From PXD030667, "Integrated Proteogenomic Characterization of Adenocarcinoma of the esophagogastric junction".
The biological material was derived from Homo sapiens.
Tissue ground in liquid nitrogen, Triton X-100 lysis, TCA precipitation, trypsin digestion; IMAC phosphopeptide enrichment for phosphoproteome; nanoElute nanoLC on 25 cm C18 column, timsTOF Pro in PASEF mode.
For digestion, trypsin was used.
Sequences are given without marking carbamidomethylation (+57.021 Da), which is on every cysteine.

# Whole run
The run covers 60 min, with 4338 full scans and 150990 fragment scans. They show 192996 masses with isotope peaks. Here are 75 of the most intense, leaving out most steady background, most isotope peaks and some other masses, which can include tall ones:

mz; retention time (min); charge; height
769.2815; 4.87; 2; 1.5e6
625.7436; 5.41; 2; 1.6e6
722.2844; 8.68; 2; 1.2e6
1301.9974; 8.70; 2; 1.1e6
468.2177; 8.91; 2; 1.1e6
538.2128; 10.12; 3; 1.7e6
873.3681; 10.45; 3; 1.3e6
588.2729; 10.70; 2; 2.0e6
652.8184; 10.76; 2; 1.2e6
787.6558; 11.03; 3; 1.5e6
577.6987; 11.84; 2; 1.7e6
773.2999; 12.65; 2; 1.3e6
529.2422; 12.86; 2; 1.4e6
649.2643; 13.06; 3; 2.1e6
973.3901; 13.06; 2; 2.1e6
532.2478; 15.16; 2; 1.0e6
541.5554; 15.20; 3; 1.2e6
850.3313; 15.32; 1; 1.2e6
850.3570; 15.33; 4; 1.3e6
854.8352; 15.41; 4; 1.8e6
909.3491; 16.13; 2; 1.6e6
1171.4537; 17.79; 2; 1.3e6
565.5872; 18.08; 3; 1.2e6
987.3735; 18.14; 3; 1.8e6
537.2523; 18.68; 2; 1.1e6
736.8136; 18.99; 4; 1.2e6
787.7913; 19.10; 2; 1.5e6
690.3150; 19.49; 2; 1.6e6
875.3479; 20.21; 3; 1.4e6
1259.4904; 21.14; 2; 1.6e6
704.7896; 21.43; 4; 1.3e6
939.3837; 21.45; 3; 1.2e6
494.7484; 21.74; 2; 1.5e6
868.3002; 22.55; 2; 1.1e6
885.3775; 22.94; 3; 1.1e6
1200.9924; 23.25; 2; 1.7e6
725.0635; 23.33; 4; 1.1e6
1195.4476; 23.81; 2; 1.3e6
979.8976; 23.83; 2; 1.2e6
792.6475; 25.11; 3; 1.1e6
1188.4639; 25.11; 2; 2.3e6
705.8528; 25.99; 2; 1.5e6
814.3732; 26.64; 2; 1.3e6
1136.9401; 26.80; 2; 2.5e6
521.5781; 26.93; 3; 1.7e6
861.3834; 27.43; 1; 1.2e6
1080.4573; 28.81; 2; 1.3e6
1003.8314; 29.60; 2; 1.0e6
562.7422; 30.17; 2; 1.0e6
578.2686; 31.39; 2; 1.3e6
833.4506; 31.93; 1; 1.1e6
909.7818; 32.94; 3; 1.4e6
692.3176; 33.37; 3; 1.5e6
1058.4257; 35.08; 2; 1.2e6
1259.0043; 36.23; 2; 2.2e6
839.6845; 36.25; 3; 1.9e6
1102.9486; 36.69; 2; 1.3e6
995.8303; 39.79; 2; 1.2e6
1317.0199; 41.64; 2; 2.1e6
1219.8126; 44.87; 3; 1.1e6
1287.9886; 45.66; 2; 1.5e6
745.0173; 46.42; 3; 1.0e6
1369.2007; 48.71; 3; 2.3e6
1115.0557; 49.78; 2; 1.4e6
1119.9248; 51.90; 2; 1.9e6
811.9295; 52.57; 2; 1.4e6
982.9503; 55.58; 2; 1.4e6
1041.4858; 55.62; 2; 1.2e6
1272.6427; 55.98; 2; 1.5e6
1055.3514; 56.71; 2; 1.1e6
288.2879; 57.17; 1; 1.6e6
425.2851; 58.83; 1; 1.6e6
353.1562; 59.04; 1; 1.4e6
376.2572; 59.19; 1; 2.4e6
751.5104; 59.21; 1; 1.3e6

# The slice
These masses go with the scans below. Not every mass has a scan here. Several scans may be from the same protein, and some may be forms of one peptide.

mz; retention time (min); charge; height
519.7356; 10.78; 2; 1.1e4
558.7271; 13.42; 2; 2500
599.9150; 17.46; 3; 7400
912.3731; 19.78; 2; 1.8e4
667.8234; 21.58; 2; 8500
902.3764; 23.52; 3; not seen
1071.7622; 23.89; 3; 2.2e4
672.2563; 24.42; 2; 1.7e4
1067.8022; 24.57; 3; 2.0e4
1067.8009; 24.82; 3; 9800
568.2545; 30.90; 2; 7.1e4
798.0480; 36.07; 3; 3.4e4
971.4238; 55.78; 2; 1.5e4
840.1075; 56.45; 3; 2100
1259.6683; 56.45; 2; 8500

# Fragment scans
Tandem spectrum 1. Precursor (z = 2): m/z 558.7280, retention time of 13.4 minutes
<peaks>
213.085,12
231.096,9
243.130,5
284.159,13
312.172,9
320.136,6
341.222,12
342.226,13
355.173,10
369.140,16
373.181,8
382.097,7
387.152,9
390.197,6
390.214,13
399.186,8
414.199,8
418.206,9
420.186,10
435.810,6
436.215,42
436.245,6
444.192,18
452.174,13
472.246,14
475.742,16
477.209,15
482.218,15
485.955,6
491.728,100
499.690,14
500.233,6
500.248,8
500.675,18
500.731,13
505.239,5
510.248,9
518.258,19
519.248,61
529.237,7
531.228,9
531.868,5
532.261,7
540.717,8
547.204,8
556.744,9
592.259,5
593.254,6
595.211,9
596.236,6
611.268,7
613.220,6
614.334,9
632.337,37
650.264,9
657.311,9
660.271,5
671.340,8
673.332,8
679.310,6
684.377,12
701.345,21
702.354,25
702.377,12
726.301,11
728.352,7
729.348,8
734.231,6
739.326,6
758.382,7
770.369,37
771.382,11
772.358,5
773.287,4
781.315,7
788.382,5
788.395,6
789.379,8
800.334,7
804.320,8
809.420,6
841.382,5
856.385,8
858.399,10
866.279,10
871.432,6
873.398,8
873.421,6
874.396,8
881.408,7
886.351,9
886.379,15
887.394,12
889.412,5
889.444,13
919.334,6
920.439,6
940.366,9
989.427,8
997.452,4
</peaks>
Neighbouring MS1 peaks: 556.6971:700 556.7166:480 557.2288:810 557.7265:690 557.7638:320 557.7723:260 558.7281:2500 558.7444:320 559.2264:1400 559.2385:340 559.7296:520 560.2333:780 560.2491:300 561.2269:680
Top hit: ETS(+79.97)SLESQR 0.55; ETSS(+79.97)LESQR 0.40
From: Probable ribonuclease ZC3H12C (ZC3H12C, Q9C0D7)
Annotation for the first candidate:
519.248 → y4
632.337 → y5
702.354 → y6-NH3
701.345 → y6-H2O
886.379 → y7
390.214 → y3
889.444 → y8-H3PO4
213.085 → b2-H2O
231.096 → b2
387.152 → b4-H3PO4
614.334 → y5-H2O
373.181 → y3-NH3
500.233 → b5-H3PO4
788.395 → y7-H3PO4

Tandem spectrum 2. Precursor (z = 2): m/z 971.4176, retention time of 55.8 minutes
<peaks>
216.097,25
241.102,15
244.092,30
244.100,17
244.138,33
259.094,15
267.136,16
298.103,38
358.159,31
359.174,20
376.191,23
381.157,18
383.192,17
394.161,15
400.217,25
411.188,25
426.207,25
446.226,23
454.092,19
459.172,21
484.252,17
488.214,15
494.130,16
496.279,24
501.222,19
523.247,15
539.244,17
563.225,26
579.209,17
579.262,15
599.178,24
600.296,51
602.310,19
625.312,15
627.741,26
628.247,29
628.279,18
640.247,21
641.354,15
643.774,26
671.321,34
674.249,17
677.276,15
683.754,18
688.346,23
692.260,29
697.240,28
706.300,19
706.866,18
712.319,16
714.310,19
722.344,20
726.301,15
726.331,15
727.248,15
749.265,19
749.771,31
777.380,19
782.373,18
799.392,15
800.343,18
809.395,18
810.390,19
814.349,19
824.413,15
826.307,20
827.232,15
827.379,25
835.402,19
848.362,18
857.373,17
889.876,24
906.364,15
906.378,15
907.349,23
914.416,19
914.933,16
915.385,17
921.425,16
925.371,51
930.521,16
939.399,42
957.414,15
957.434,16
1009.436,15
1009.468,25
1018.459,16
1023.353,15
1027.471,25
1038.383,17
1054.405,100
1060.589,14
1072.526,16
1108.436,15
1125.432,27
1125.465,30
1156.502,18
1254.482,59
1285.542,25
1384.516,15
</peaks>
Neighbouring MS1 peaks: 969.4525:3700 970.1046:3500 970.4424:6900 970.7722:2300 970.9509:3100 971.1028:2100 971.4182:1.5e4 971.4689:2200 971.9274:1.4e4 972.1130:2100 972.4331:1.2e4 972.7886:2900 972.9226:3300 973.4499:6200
Top hit: ITVNGDS(+79.97)SAEAEELANEI 0.50; ITVNGDSS(+79.97)AEAEELANEI 0.40
From: N-alpha-acetyltransferase 15, NatA auxiliary subunit (NAA15, Q9BXJ9)
Annotation for the first candidate:
1054.405 → b10
1254.482 → b12
925.371 → b9
600.296 → b6
671.321 → y6-NH3
358.159 → y3-NH3
1125.432 → b11
827.379 → b9-H3PO4
1285.542 → b13-H3PO4
1027.471 → b11-H3PO4
446.226 → y4
688.346 → y6
907.349 → b9-H2O
459.172 → internal-EAEE
454.092 → internal-NGDS(+79.97)
1156.502 → b12-H3PO4
799.392 → y7-H2O

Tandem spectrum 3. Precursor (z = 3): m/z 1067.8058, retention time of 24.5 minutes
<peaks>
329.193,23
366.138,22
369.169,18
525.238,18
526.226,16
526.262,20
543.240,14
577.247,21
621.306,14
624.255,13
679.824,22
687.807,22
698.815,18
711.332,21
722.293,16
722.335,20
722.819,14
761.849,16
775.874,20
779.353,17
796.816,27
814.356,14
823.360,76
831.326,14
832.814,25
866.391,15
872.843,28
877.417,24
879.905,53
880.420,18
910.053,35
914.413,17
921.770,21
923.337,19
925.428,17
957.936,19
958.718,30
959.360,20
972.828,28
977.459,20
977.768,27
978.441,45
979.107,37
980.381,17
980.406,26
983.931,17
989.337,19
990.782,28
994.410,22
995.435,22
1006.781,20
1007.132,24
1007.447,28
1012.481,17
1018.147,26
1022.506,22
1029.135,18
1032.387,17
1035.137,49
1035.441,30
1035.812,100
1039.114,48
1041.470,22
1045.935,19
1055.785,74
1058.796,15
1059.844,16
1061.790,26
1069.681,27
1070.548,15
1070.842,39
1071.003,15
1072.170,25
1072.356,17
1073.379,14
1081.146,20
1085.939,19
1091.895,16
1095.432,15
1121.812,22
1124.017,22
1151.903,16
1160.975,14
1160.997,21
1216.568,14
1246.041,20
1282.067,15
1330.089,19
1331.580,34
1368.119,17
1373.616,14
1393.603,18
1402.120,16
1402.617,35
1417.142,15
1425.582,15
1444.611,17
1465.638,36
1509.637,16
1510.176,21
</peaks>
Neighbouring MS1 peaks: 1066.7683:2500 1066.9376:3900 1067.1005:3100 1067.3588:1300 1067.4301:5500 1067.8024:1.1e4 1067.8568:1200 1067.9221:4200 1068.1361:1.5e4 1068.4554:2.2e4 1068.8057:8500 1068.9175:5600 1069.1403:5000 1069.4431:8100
Top hit: SPSPSSPAAVNHHSSSDIS(+79.97)PVSNESTSSSPGK 0.50; SPSPSSPAAVNHHSSSDISPVSNES(+79.97)TSSSPGK 0.10; SPSPSSPAAVNHHSSSDISPVSNESTSSS(+79.97)PGK 0.10
From: Peroxisomal membrane protein PEX14 (PEX14, O75381), if the peptide is right
Annotation for the first candidate:
823.360 → b17(2+)
879.905 → b18(2+)
1035.137 → prec-H3PO4(3+)
978.441 → b11-NH3
1465.638 → y29(2+)
1402.617 → b29-H3PO4(2+) isotope
1035.441 → y20(2+)
1061.790 → prec-H2O(3+)
711.332 → b8
1160.997 → y22(2+)
1246.041 → y24(2+)
977.459 → b11-H2O
722.335 → b15(2+)
1330.089 → y26(2+)
525.238 → b6-H2O
914.413 → b19-H3PO4(2+)
1012.481 → b21-H3PO4(2+)
1368.119 → y28-H3PO4(2+)
722.293 → y14(2+)
1402.120 → b29-H3PO4(2+)
1425.582 → y14-H2O
1417.142 → y28(2+)
543.240 → b6
814.356 → b17-H2O(2+)
1373.616 → y27(2+)

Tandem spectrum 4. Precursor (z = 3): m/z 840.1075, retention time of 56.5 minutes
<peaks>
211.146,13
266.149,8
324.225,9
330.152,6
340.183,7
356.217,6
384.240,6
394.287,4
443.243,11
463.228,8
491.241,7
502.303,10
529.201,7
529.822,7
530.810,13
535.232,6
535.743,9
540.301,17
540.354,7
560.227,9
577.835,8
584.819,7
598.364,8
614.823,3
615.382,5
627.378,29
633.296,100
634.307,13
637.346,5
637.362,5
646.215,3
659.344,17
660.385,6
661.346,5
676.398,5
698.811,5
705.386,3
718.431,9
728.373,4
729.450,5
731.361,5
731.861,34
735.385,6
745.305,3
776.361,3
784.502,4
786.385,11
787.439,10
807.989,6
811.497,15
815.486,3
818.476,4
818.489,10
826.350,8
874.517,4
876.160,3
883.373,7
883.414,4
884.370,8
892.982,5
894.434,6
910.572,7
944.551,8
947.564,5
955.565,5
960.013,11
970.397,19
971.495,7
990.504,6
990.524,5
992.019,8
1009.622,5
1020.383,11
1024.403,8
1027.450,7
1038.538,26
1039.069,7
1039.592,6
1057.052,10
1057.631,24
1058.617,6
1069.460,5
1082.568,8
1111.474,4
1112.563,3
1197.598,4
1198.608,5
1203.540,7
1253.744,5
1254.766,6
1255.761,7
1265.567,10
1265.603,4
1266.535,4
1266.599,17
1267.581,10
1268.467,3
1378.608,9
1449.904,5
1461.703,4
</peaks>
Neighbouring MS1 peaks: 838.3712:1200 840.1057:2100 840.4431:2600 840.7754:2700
Top hit: LELSPPPPLLPVPVVSGS(+79.97)PVGSSGR 0.99
From: Isoform 2 of Solute carrier family 35 member B1 (SLC35B1, P78383-2)
Annotation:
633.296 → y13(2+)
1038.538 → y21(2+)
1057.631 → b10
970.397 → y10
540.301 → b5
659.344 → y7
443.243 → b4
502.303 → internal-PPPPL
324.225 → internal-PLL
944.551 → b9
463.228 → y5
826.350 → y8
883.373 → y9
971.495 → y11-H3PO4
356.217 → b3
535.232 → y11(2+)
615.382 → internal-PPPPLL
731.361 → y15(2+)
892.982 → y18(2+)
1069.460 → y11
637.362 → b6
1253.744 → b12
728.373 → y8-H3PO4
1265.603 → y13
1461.703 → y15

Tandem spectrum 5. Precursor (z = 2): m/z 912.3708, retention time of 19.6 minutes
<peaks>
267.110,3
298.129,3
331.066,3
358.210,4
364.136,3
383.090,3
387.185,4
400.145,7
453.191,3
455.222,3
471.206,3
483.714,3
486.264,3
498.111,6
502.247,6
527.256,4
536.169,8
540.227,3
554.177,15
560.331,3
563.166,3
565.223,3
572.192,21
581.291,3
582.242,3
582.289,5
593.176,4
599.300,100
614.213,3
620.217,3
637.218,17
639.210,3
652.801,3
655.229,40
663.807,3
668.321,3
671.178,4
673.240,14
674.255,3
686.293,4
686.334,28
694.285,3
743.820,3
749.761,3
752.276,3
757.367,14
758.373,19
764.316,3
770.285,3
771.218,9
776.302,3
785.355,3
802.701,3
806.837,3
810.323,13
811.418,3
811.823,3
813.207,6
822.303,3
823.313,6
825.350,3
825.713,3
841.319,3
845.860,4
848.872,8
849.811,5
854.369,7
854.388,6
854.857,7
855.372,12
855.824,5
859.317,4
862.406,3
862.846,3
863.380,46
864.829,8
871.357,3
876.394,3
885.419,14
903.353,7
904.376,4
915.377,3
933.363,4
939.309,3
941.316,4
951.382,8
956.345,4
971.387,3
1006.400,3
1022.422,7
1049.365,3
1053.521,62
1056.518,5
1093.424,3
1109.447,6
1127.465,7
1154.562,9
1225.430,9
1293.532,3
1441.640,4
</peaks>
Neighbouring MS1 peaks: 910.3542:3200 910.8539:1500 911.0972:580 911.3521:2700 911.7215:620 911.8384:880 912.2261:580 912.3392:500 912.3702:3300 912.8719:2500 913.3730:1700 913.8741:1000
Top hit: S(+79.97)SQDGDTPAQASPPEEK 0.55; SS(+79.97)QDGDTPAQASPPEEK 0.45
From: Rho GTPase-activating protein 27 (ARHGAP27, Q6ZUM4)
Annotation for the first candidate:
599.300 → y5
1053.521 → y10
863.380 → prec-H3PO4(2+)
686.334 → y6
572.192 → b6-H3PO4
673.240 → b7-H3PO4
757.367 → y7
885.419 → y8
1154.562 → y11
1225.430 → b12
771.218 → b7
903.353 → prec-H2O(2+)
400.145 → b4-H3PO4
1127.465 → b12-H3PO4
502.247 → y4
498.111 → b4
1441.640 → y14
527.256 → y10(2+)
387.185 → y3-H2O
1049.365 → b10-H2O
455.222 → internal-PAQAS
841.319 → b9-H3PO4
581.291 → y5-H2O
939.309 → b9
785.355 → y15(2+)
383.090 → b3
663.807 → y13(2+)
668.321 → y6-H2O
770.285 → b8-H3PO4

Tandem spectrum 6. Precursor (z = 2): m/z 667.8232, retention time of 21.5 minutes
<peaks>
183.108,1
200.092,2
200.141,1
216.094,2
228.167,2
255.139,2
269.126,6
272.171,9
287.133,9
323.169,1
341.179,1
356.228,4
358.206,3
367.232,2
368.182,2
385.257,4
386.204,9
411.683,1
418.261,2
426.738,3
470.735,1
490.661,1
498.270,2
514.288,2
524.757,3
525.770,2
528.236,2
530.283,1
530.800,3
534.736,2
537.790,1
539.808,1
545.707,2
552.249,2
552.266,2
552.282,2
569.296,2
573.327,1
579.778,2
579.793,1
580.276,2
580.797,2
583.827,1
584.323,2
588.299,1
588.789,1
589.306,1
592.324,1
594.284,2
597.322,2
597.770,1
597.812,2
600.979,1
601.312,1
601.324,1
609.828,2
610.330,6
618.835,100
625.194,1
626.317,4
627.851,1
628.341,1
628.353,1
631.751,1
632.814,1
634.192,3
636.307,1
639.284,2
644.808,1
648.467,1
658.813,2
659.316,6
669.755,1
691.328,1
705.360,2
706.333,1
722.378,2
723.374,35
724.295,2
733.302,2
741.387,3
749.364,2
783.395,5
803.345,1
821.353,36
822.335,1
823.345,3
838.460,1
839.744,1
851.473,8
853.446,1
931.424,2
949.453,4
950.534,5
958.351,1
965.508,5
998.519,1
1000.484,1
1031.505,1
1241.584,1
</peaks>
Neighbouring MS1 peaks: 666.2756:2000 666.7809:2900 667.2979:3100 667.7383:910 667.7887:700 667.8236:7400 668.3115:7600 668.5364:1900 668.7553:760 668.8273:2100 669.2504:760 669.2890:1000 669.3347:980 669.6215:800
Top hit: ASQVKPGDS(+79.97)LPR 0.99
From: Alpha-2A adrenergic receptor (ADRA2A, P08913)
Annotation:
618.835 → prec-H3PO4(2+)
821.353 → y7
723.374 → y7-H3PO4
386.204 → b4
272.171 → y2
287.133 → b3
851.473 → y8-H3PO4
269.126 → b3-H2O
659.316 → prec-NH3(2+)
783.395 → b8
950.534 → y9-H3PO4
965.508 → b10-H3PO4
626.317 → y6-H3PO4
356.228 → internal-QVK
949.453 → y8
385.257 → y3
524.757 → y9(2+)
358.206 → a4
724.295 → y6
514.288 → b5
569.296 → y5-H3PO4
216.094 → internal-SQ
658.813 → prec-H2O(2+)
931.424 → y8-H2O
552.249 → y4
228.167 → internal-VK
580.276 → y10-NH3(2+)
255.139 → y2-NH3
588.789 → y10(2+)
579.793 → y10-H2O(2+)
539.808 → y10-H3PO4(2+)
1031.505 → y9-NH3
803.345 → y7-H2O

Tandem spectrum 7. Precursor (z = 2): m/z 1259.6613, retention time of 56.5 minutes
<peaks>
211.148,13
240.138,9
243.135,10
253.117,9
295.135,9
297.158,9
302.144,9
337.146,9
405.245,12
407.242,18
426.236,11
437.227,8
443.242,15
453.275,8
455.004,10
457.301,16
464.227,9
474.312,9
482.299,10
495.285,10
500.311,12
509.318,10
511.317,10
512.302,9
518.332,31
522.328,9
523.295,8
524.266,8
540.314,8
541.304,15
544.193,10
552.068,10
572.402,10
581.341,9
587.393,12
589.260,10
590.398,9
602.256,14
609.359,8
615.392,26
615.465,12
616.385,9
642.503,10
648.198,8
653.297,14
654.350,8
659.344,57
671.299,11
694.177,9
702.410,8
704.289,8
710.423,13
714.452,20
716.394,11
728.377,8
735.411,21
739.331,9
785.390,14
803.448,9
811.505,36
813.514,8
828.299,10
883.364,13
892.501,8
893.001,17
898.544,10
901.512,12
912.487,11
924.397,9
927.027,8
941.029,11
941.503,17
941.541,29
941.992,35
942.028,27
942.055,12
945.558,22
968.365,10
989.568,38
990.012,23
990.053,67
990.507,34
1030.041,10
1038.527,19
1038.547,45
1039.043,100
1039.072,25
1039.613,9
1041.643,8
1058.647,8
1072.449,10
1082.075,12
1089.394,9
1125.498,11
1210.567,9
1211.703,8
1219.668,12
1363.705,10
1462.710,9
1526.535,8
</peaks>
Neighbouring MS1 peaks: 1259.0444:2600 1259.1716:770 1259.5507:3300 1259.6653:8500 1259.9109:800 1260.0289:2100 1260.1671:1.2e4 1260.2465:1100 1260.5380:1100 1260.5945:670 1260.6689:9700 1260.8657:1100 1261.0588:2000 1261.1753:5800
The same neutral mass as scan 4, at another charge and at about the same time. Shared peaks include scan 4's b4, b5, y7, y9 and y21(2+).
Top hit: LELSPPPPLLPVPVVSGS(+79.97)PVGSSGR 0.85
From: Isoform 2 of Solute carrier family 35 member B1 (SLC35B1, P78383-2)
Annotation:
1039.043 → y21(2+) isotope
659.344 → y7
1038.547 → y21(2+)
989.568 → y21-H3PO4(2+)
990.507 → y20(2+) isotope
518.332 → internal-PPPLL
990.012 → y20(2+)
941.503 → y19(2+)
443.242 → b4
785.390 → y9-H3PO4
883.364 → y9
1082.075 → y22(2+)
716.394 → b7-H2O
941.029 → y20-H3PO4(2+)
1030.041 → y21-NH3(2+)
243.135 → b2
302.144 → y3-NH3
1039.613 → b10-H2O
728.377 → y8-H3PO4
892.501 → y19-H3PO4(2+)
540.314 → b5

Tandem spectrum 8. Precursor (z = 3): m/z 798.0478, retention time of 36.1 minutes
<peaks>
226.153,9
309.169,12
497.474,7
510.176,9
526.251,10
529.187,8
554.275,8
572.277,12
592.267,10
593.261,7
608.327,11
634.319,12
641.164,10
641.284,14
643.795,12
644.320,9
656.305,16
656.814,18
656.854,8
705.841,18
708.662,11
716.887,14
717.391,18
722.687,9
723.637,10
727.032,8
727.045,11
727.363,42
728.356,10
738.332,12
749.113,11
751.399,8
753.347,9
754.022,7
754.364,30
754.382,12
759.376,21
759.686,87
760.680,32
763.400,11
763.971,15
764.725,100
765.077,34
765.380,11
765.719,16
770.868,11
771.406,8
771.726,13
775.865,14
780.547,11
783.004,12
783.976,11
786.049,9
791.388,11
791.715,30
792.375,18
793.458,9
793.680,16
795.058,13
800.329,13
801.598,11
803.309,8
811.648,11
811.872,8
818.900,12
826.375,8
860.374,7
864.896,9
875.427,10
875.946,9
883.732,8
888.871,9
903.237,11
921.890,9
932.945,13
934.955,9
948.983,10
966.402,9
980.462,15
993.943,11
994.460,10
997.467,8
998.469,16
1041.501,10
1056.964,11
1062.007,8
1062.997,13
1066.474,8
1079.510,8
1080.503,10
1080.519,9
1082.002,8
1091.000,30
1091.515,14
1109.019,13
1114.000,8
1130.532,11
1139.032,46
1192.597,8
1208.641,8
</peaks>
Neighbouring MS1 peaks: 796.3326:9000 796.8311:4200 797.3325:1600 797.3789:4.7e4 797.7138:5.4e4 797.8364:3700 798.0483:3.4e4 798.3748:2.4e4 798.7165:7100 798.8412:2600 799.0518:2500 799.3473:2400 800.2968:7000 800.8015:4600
Top hit: VPAELDEVGSWEEVS(+79.97)PATAAVR 0.55; VPAELDEVGSWEEVSPAT(+79.97)AAVR 0.05
From: Rho GTPase-activating protein 27 (ARHGAP27, Q6ZUM4), if the peptide is right
Annotation for the first candidate:
754.364 → b7
792.375 → prec-NH3(3+)
765.719 → prec-H3PO4(3+) isotope
998.469 → y18(2+)
1062.997 → y19(2+)
765.380 → prec-H3PO4(3+)
1080.503 → y10
997.467 → b10

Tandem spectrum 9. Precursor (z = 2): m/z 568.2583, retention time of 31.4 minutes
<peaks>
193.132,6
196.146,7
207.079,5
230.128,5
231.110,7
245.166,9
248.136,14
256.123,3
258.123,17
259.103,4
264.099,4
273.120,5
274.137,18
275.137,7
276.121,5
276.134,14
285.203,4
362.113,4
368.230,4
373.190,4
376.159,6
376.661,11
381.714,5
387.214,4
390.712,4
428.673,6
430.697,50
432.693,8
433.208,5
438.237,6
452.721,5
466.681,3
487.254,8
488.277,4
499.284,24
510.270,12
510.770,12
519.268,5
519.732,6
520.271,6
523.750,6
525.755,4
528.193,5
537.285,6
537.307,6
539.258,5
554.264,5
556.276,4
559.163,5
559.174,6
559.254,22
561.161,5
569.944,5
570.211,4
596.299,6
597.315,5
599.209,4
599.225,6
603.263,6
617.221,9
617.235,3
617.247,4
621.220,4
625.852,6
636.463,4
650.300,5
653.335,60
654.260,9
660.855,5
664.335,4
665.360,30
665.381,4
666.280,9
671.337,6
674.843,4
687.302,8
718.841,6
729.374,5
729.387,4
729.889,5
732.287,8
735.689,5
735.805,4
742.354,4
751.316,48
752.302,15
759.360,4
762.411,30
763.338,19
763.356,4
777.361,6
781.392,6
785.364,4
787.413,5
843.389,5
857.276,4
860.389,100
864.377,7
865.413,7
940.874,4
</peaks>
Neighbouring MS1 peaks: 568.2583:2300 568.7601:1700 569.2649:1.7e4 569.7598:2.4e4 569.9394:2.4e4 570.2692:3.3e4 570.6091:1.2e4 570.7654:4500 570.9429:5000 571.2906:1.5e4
Top hit: QFPPS(+79.97)PSAPK 0.90
From: Peroxisomal membrane protein PEX14 (PEX14, O75381)
Annotation:
860.389 → y8
430.697 → y8(2+)
762.411 → y8-H3PO4
665.360 → y7-H3PO4
499.284 → y5
559.254 → prec-H2O(2+)
763.338 → y7
258.123 → b2-H2O
276.134 → b2
248.136 → a2
666.280 → y6
381.714 → y8-H3PO4(2+)
519.268 → prec-H3PO4(2+)
539.258 → b5-H3PO4
259.103 → b2-NH3
362.113 → internal-PPS(+79.97)
373.190 → b3
617.235 → internal-PPS(+79.97)PSA

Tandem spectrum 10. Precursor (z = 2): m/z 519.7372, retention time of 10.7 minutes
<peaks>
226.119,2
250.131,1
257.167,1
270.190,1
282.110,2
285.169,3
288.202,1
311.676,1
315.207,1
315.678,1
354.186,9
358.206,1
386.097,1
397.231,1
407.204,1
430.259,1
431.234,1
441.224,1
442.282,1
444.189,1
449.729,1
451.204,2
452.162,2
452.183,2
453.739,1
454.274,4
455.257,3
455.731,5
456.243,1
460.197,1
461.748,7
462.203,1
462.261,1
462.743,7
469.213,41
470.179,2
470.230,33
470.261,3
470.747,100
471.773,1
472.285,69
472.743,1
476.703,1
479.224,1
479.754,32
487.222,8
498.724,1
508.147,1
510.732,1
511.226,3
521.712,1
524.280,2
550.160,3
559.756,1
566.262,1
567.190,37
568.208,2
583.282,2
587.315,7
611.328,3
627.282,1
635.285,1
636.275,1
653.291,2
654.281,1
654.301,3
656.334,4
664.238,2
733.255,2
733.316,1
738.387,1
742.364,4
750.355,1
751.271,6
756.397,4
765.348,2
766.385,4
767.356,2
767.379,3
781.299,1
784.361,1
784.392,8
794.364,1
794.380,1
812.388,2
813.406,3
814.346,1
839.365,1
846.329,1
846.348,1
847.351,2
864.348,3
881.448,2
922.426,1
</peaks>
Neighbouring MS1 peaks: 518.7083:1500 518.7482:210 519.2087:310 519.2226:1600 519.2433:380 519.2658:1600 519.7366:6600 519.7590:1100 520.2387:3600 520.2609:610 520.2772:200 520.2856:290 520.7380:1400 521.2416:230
Top hit: RQS(+79.97)DPSIR 0.99
From: Probable ribonuclease ZC3H12C (ZC3H12C, Q9C0D7) (or a close relative)
Annotation:
470.747 → prec-H3PO4(2+)
472.285 → y4
469.213 → b4-H3PO4
567.190 → b4
354.186 → b3-H3PO4
784.392 → y7-H3PO4
587.315 → y5
751.271 → b6
454.274 → y4-H2O
766.385 → b7-H3PO4
656.334 → y6-H3PO4
455.257 → y4-NH3
285.169 → b2
864.348 → b7
511.226 → prec-NH3(2+)
550.160 → b4-NH3
452.162 → b3
653.291 → b6-H3PO4
664.238 → b5
733.255 → b6-H2O
270.190 → y2-H2O
566.262 → b5-H3PO4
510.732 → prec-H2O(2+)
288.202 → y2
846.348 → b7-H2O
257.167 → a2
358.206 → y3-NH3

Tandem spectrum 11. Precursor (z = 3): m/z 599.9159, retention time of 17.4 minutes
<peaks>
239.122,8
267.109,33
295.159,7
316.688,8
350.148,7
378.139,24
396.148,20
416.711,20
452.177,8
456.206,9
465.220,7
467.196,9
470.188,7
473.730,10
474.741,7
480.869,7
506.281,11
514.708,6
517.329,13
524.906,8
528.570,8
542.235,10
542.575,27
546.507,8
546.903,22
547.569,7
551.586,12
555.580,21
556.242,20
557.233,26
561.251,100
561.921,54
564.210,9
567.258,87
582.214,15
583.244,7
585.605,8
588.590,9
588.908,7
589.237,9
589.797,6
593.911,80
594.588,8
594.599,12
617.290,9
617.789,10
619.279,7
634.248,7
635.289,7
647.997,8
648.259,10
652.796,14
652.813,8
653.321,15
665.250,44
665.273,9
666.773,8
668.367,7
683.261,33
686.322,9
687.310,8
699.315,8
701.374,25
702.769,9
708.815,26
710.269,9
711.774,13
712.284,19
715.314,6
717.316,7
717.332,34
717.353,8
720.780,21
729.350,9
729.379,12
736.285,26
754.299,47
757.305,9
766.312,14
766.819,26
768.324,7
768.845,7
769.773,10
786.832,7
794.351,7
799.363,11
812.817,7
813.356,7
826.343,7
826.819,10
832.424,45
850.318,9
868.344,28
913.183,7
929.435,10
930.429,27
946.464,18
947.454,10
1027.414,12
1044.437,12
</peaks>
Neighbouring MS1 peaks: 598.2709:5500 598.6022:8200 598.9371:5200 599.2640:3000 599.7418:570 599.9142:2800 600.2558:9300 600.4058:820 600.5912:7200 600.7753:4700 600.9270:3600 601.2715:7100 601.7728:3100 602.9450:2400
Top hit: EHEADTANMS(+79.97)DKELK 0.98
From: N-alpha-acetyltransferase 15, NatA auxiliary subunit (NAA15, Q9BXJ9)
Annotation:
567.258 → prec-H3PO4(3+)
593.911 → prec-H2O(3+)
754.299 → b7
832.424 → y7-H3PO4
665.250 → b6-H2O
717.332 → y13-H3PO4(2+)
683.261 → b6
267.109 → b2
868.344 → b8
736.285 → b7-H2O
701.374 → y6-H3PO4
378.139 → b3-H2O
720.780 → b13-H3PO4(2+)
396.148 → b3
416.711 → y7-H3PO4(2+)
946.464 → y8-H3PO4
582.214 → b5
766.312 → y13(2+)
517.329 → y4
1044.437 → y8
1027.414 → y8-NH3
799.363 → y6
473.730 → y8-H3PO4(2+)
617.789 → y11-H3PO4(2+) isotope
769.773 → b13(2+)
467.196 → b4
850.318 → b8-H2O
564.210 → b5-H2O
617.290 → y11-H3PO4(2+)
757.305 → y13-H2O(2+)
652.813 → y12-H3PO4(2+)
316.688 → y5(2+)
826.343 → y14-NH3(2+)

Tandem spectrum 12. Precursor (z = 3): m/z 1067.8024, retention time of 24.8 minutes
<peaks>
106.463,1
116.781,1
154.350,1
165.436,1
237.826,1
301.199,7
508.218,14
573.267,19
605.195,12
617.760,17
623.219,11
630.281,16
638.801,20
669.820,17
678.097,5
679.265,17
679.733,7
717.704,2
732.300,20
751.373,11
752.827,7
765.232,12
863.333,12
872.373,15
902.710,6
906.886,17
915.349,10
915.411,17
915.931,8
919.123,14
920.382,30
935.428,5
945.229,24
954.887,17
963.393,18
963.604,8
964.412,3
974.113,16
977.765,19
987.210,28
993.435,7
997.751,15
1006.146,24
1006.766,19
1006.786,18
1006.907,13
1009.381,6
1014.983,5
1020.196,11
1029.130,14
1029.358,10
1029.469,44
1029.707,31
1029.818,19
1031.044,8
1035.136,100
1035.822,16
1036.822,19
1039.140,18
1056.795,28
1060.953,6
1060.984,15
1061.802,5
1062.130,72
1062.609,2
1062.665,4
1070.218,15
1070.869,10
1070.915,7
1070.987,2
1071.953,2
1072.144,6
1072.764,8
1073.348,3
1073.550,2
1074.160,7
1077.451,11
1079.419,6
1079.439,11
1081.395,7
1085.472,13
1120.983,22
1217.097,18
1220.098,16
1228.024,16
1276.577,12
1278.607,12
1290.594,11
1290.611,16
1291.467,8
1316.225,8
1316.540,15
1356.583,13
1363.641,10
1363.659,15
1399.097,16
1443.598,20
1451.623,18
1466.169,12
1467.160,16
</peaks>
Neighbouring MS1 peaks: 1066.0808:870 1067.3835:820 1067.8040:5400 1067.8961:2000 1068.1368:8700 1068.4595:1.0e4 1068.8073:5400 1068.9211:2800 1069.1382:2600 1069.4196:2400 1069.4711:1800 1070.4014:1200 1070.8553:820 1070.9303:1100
Top hit: S(+79.97)PSPSSPAAVNHHSSSDISPVSNESTSSSPGK 0.55
From: Peroxisomal membrane protein PEX14 (PEX14, O75381), if the peptide is right
Annotation:
1035.136 → prec-H3PO4(3+)
1062.130 → prec-NH3(3+)
1120.983 → y22(2+)
638.801 → y13(2+)
963.393 → b19(2+)
669.820 → b14-H3PO4(2+)
954.887 → b19-NH3(2+)
1399.097 → b28-NH3(2+)
630.281 → y13-NH3(2+)
605.195 → b6-H2O
863.333 → b17(2+)
1276.577 → y13
623.219 → b6
1363.641 → y14
993.435 → y10
1061.802 → prec-H2O(3+)

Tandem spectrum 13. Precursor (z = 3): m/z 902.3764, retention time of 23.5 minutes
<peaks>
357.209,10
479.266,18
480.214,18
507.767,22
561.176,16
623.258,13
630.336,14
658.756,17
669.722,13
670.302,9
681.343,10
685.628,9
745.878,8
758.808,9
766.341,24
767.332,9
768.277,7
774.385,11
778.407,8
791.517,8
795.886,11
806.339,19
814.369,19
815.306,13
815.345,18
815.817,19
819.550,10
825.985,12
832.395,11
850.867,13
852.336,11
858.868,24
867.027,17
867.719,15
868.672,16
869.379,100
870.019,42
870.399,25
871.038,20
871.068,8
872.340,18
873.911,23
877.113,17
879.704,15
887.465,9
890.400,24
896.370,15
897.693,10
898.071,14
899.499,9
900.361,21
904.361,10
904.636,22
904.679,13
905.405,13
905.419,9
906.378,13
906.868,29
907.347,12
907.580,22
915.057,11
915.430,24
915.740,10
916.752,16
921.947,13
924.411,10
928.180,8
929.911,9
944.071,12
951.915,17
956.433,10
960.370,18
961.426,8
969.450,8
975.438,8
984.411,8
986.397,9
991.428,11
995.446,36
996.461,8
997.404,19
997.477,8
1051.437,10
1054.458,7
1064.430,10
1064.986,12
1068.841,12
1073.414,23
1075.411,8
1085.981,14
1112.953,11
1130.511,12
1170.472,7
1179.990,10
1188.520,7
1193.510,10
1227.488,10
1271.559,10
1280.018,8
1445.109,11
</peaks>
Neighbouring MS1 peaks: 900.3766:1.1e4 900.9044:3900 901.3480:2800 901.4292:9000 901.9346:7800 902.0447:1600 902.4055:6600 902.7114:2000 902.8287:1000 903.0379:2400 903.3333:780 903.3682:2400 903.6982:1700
Top hit: LHDNPLT(+79.97)DENKEHEADTANMSDK selected as M+1 0.15; LHDNPLTDENKEHEADT(+79.97)ANMSDK selected as M+1 0.10; LHDNPLTDENKEHEADTANMS(+79.97)DK selected as M+1 0.10
From: N-alpha-acetyltransferase 15, NatA auxiliary subunit (NAA15, Q9BXJ9), if the peptide is right
Annotation for the first candidate:
869.379 → prec-H3PO4(3+)
766.341 → y7
480.214 → b4
896.370 → prec-NH3(3+)
850.867 → y15-H2O(2+)
1112.953 → b19(2+)
1064.430 → y18(2+)
1227.488 → y21(2+)
986.397 → b8

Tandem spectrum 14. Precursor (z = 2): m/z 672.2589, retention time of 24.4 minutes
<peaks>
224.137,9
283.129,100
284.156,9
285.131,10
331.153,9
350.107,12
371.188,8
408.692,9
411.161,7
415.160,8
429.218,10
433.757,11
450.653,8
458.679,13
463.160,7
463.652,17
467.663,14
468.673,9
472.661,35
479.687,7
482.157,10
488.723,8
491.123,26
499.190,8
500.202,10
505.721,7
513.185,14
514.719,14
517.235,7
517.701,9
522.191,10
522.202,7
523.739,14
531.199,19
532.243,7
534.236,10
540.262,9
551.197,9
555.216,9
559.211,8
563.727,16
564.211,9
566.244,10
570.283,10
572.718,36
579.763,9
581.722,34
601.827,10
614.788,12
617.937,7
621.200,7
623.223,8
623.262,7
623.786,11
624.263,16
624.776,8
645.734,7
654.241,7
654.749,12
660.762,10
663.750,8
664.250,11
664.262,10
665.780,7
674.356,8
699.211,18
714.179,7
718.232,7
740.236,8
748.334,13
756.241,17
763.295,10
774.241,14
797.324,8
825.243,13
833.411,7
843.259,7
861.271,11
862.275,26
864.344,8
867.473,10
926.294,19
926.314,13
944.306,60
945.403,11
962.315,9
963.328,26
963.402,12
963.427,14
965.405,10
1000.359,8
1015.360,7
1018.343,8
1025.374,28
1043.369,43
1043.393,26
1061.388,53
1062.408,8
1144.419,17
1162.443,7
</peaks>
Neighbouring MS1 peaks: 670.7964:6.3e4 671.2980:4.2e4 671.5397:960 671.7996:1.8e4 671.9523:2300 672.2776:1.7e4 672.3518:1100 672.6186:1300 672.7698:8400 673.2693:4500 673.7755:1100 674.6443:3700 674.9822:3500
Top hit: EGHS(+79.97)PEGSTVTY 0.99
From: Peroxisomal membrane protein PEX14 (PEX14, O75381)
Annotation:
283.129 → y2
944.306 → b9-H2O
1061.388 → b10
572.718 → b11-H2O(2+)
472.661 → b9-H2O(2+)
581.722 → b11(2+)
491.123 → b4
1043.393 → b10-H2O
531.199 → b10(2+)
699.211 → b6-H2O
756.241 → b7-H2O
1144.419 → b11-H2O
774.241 → b7
963.427 → b10-H3PO4
350.107 → b6-H2O(2+)
664.250 → prec-NH3(2+) isotope
861.271 → b8
763.295 → b8-H3PO4
522.191 → b10-H2O(2+)
570.283 → y5
962.315 → b9
864.344 → b9-H3PO4
663.750 → prec-NH3(2+)
1162.443 → b11
623.262 → prec-H3PO4(2+)
843.259 → b8-H2O

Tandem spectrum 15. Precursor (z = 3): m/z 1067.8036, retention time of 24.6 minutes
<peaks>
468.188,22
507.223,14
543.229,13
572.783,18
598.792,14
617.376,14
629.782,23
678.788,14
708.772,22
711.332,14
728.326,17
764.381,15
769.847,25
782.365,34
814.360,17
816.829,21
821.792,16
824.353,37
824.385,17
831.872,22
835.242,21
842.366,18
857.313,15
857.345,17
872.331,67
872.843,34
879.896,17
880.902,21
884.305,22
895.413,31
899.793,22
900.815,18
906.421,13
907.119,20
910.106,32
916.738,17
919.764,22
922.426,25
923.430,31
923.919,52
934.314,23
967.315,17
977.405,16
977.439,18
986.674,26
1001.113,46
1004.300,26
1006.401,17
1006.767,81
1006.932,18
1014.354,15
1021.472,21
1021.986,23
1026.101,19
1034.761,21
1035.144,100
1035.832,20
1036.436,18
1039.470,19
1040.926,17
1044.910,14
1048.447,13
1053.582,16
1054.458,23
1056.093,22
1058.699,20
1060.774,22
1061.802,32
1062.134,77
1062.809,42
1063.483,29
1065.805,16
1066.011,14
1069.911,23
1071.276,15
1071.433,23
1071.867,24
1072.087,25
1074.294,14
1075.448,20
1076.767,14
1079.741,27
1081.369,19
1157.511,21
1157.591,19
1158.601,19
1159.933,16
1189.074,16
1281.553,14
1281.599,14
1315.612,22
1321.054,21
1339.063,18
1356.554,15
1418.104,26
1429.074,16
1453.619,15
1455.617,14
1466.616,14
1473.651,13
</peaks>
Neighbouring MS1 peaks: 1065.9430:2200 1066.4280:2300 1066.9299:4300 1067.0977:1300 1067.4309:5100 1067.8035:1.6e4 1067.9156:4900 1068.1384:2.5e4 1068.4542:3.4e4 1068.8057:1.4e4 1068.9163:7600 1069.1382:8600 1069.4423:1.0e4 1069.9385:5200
Top hit: SPSPSSPAAVNHHSSSDISPVSNES(+79.97)TSSSPGK 0.20; SPSPSSPAAVNHHSSSDISPVSNESTSSS(+79.97)PGK 0.15; SPSPSSPAAVNHHSSSDISPVSNESTS(+79.97)SSPGK 0.05; SPSPSSPAAVNHHSSSDISPVSNESTSS(+79.97)SPGK 0.05
From: Peroxisomal membrane protein PEX14 (PEX14, O75381), if the peptide is right
Annotation for the first candidate:
1035.144 → prec-H3PO4(3+)
1062.134 → prec-NH3(3+)
782.365 → b9
1061.802 → prec-H2O(3+)
923.430 → b19(2+)
769.847 → y15-H2O(2+)
1021.472 → b21(2+)
1321.054 → y26-H2O(2+)
814.360 → b17-H2O(2+)
879.896 → b18(2+)
1356.554 → y13
711.332 → b8
1281.553 → y25(2+)
678.788 → y13(2+)

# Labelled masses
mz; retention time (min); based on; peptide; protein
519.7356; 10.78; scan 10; RQS(+79.97)DPSIR; ZC3H12C (or a close relative)
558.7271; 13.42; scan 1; ETS(+79.97)SLESQR (site uncertain); ZC3H12C
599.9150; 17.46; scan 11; EHEADTANMS(+79.97)DKELK; NAA15
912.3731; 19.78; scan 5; S(+79.97)SQDGDTPAQASPPEEK (site uncertain); ARHGAP27
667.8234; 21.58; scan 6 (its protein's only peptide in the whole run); ASQVKPGDS(+79.97)LPR; ADRA2A (rests on one peptide)
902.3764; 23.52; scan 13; LHDNPLT(+79.97)DENKEHEADTANMSDK selected as M+1 (only a guess); NAA15, if the peptide is right
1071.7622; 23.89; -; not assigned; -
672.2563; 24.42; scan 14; EGHS(+79.97)PEGSTVTY; PEX14
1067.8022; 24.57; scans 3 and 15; SPSPSSPAAVNHHSSSDIS(+79.97)PVSNESTSSSPGK (uncertain); PEX14, if the peptide is right
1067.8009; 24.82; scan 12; S(+79.97)PSPSSPAAVNHHSSSDISPVSNESTSSSPGK (uncertain); PEX14, if the peptide is right
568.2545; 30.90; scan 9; QFPPS(+79.97)PSAPK; PEX14
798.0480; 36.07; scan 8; VPAELDEVGSWEEVS(+79.97)PATAAVR (uncertain); ARHGAP27, if the peptide is right
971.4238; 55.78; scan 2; ITVNGDS(+79.97)SAEAEELANEI (site uncertain); NAA15
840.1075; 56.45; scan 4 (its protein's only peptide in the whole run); LELSPPPPLLPVPVVSGS(+79.97)PVGSSGR; SLC35B1 (rests on one peptide)
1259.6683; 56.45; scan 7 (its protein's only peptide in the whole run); LELSPPPPLLPVPVVSGS(+79.97)PVGSSGR; SLC35B1 (rests on one peptide)

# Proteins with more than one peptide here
- Scans 1 and 10: 2 peptides of Probable ribonuclease ZC3H12C (ZC3H12C, Q9C0D7). These scans cover residues 221-229 and 489-496 of its 883 residues. 1 of the peptides could also come from a close relative.
- Scans 2 and 11: 2 peptides of N-alpha-acetyltransferase 15, NatA auxiliary subunit (NAA15, Q9BXJ9). These scans cover residues 579-593 and 849-866 of its 866 residues. Scan 13 may belong here too.
- Scans 9 and 14: 2 peptides of Peroxisomal membrane protein PEX14 (PEX14, O75381). These scans cover residues 228-237 and 279-290 of its 377 residues. Scans 3, 12 and 15 may belong here too.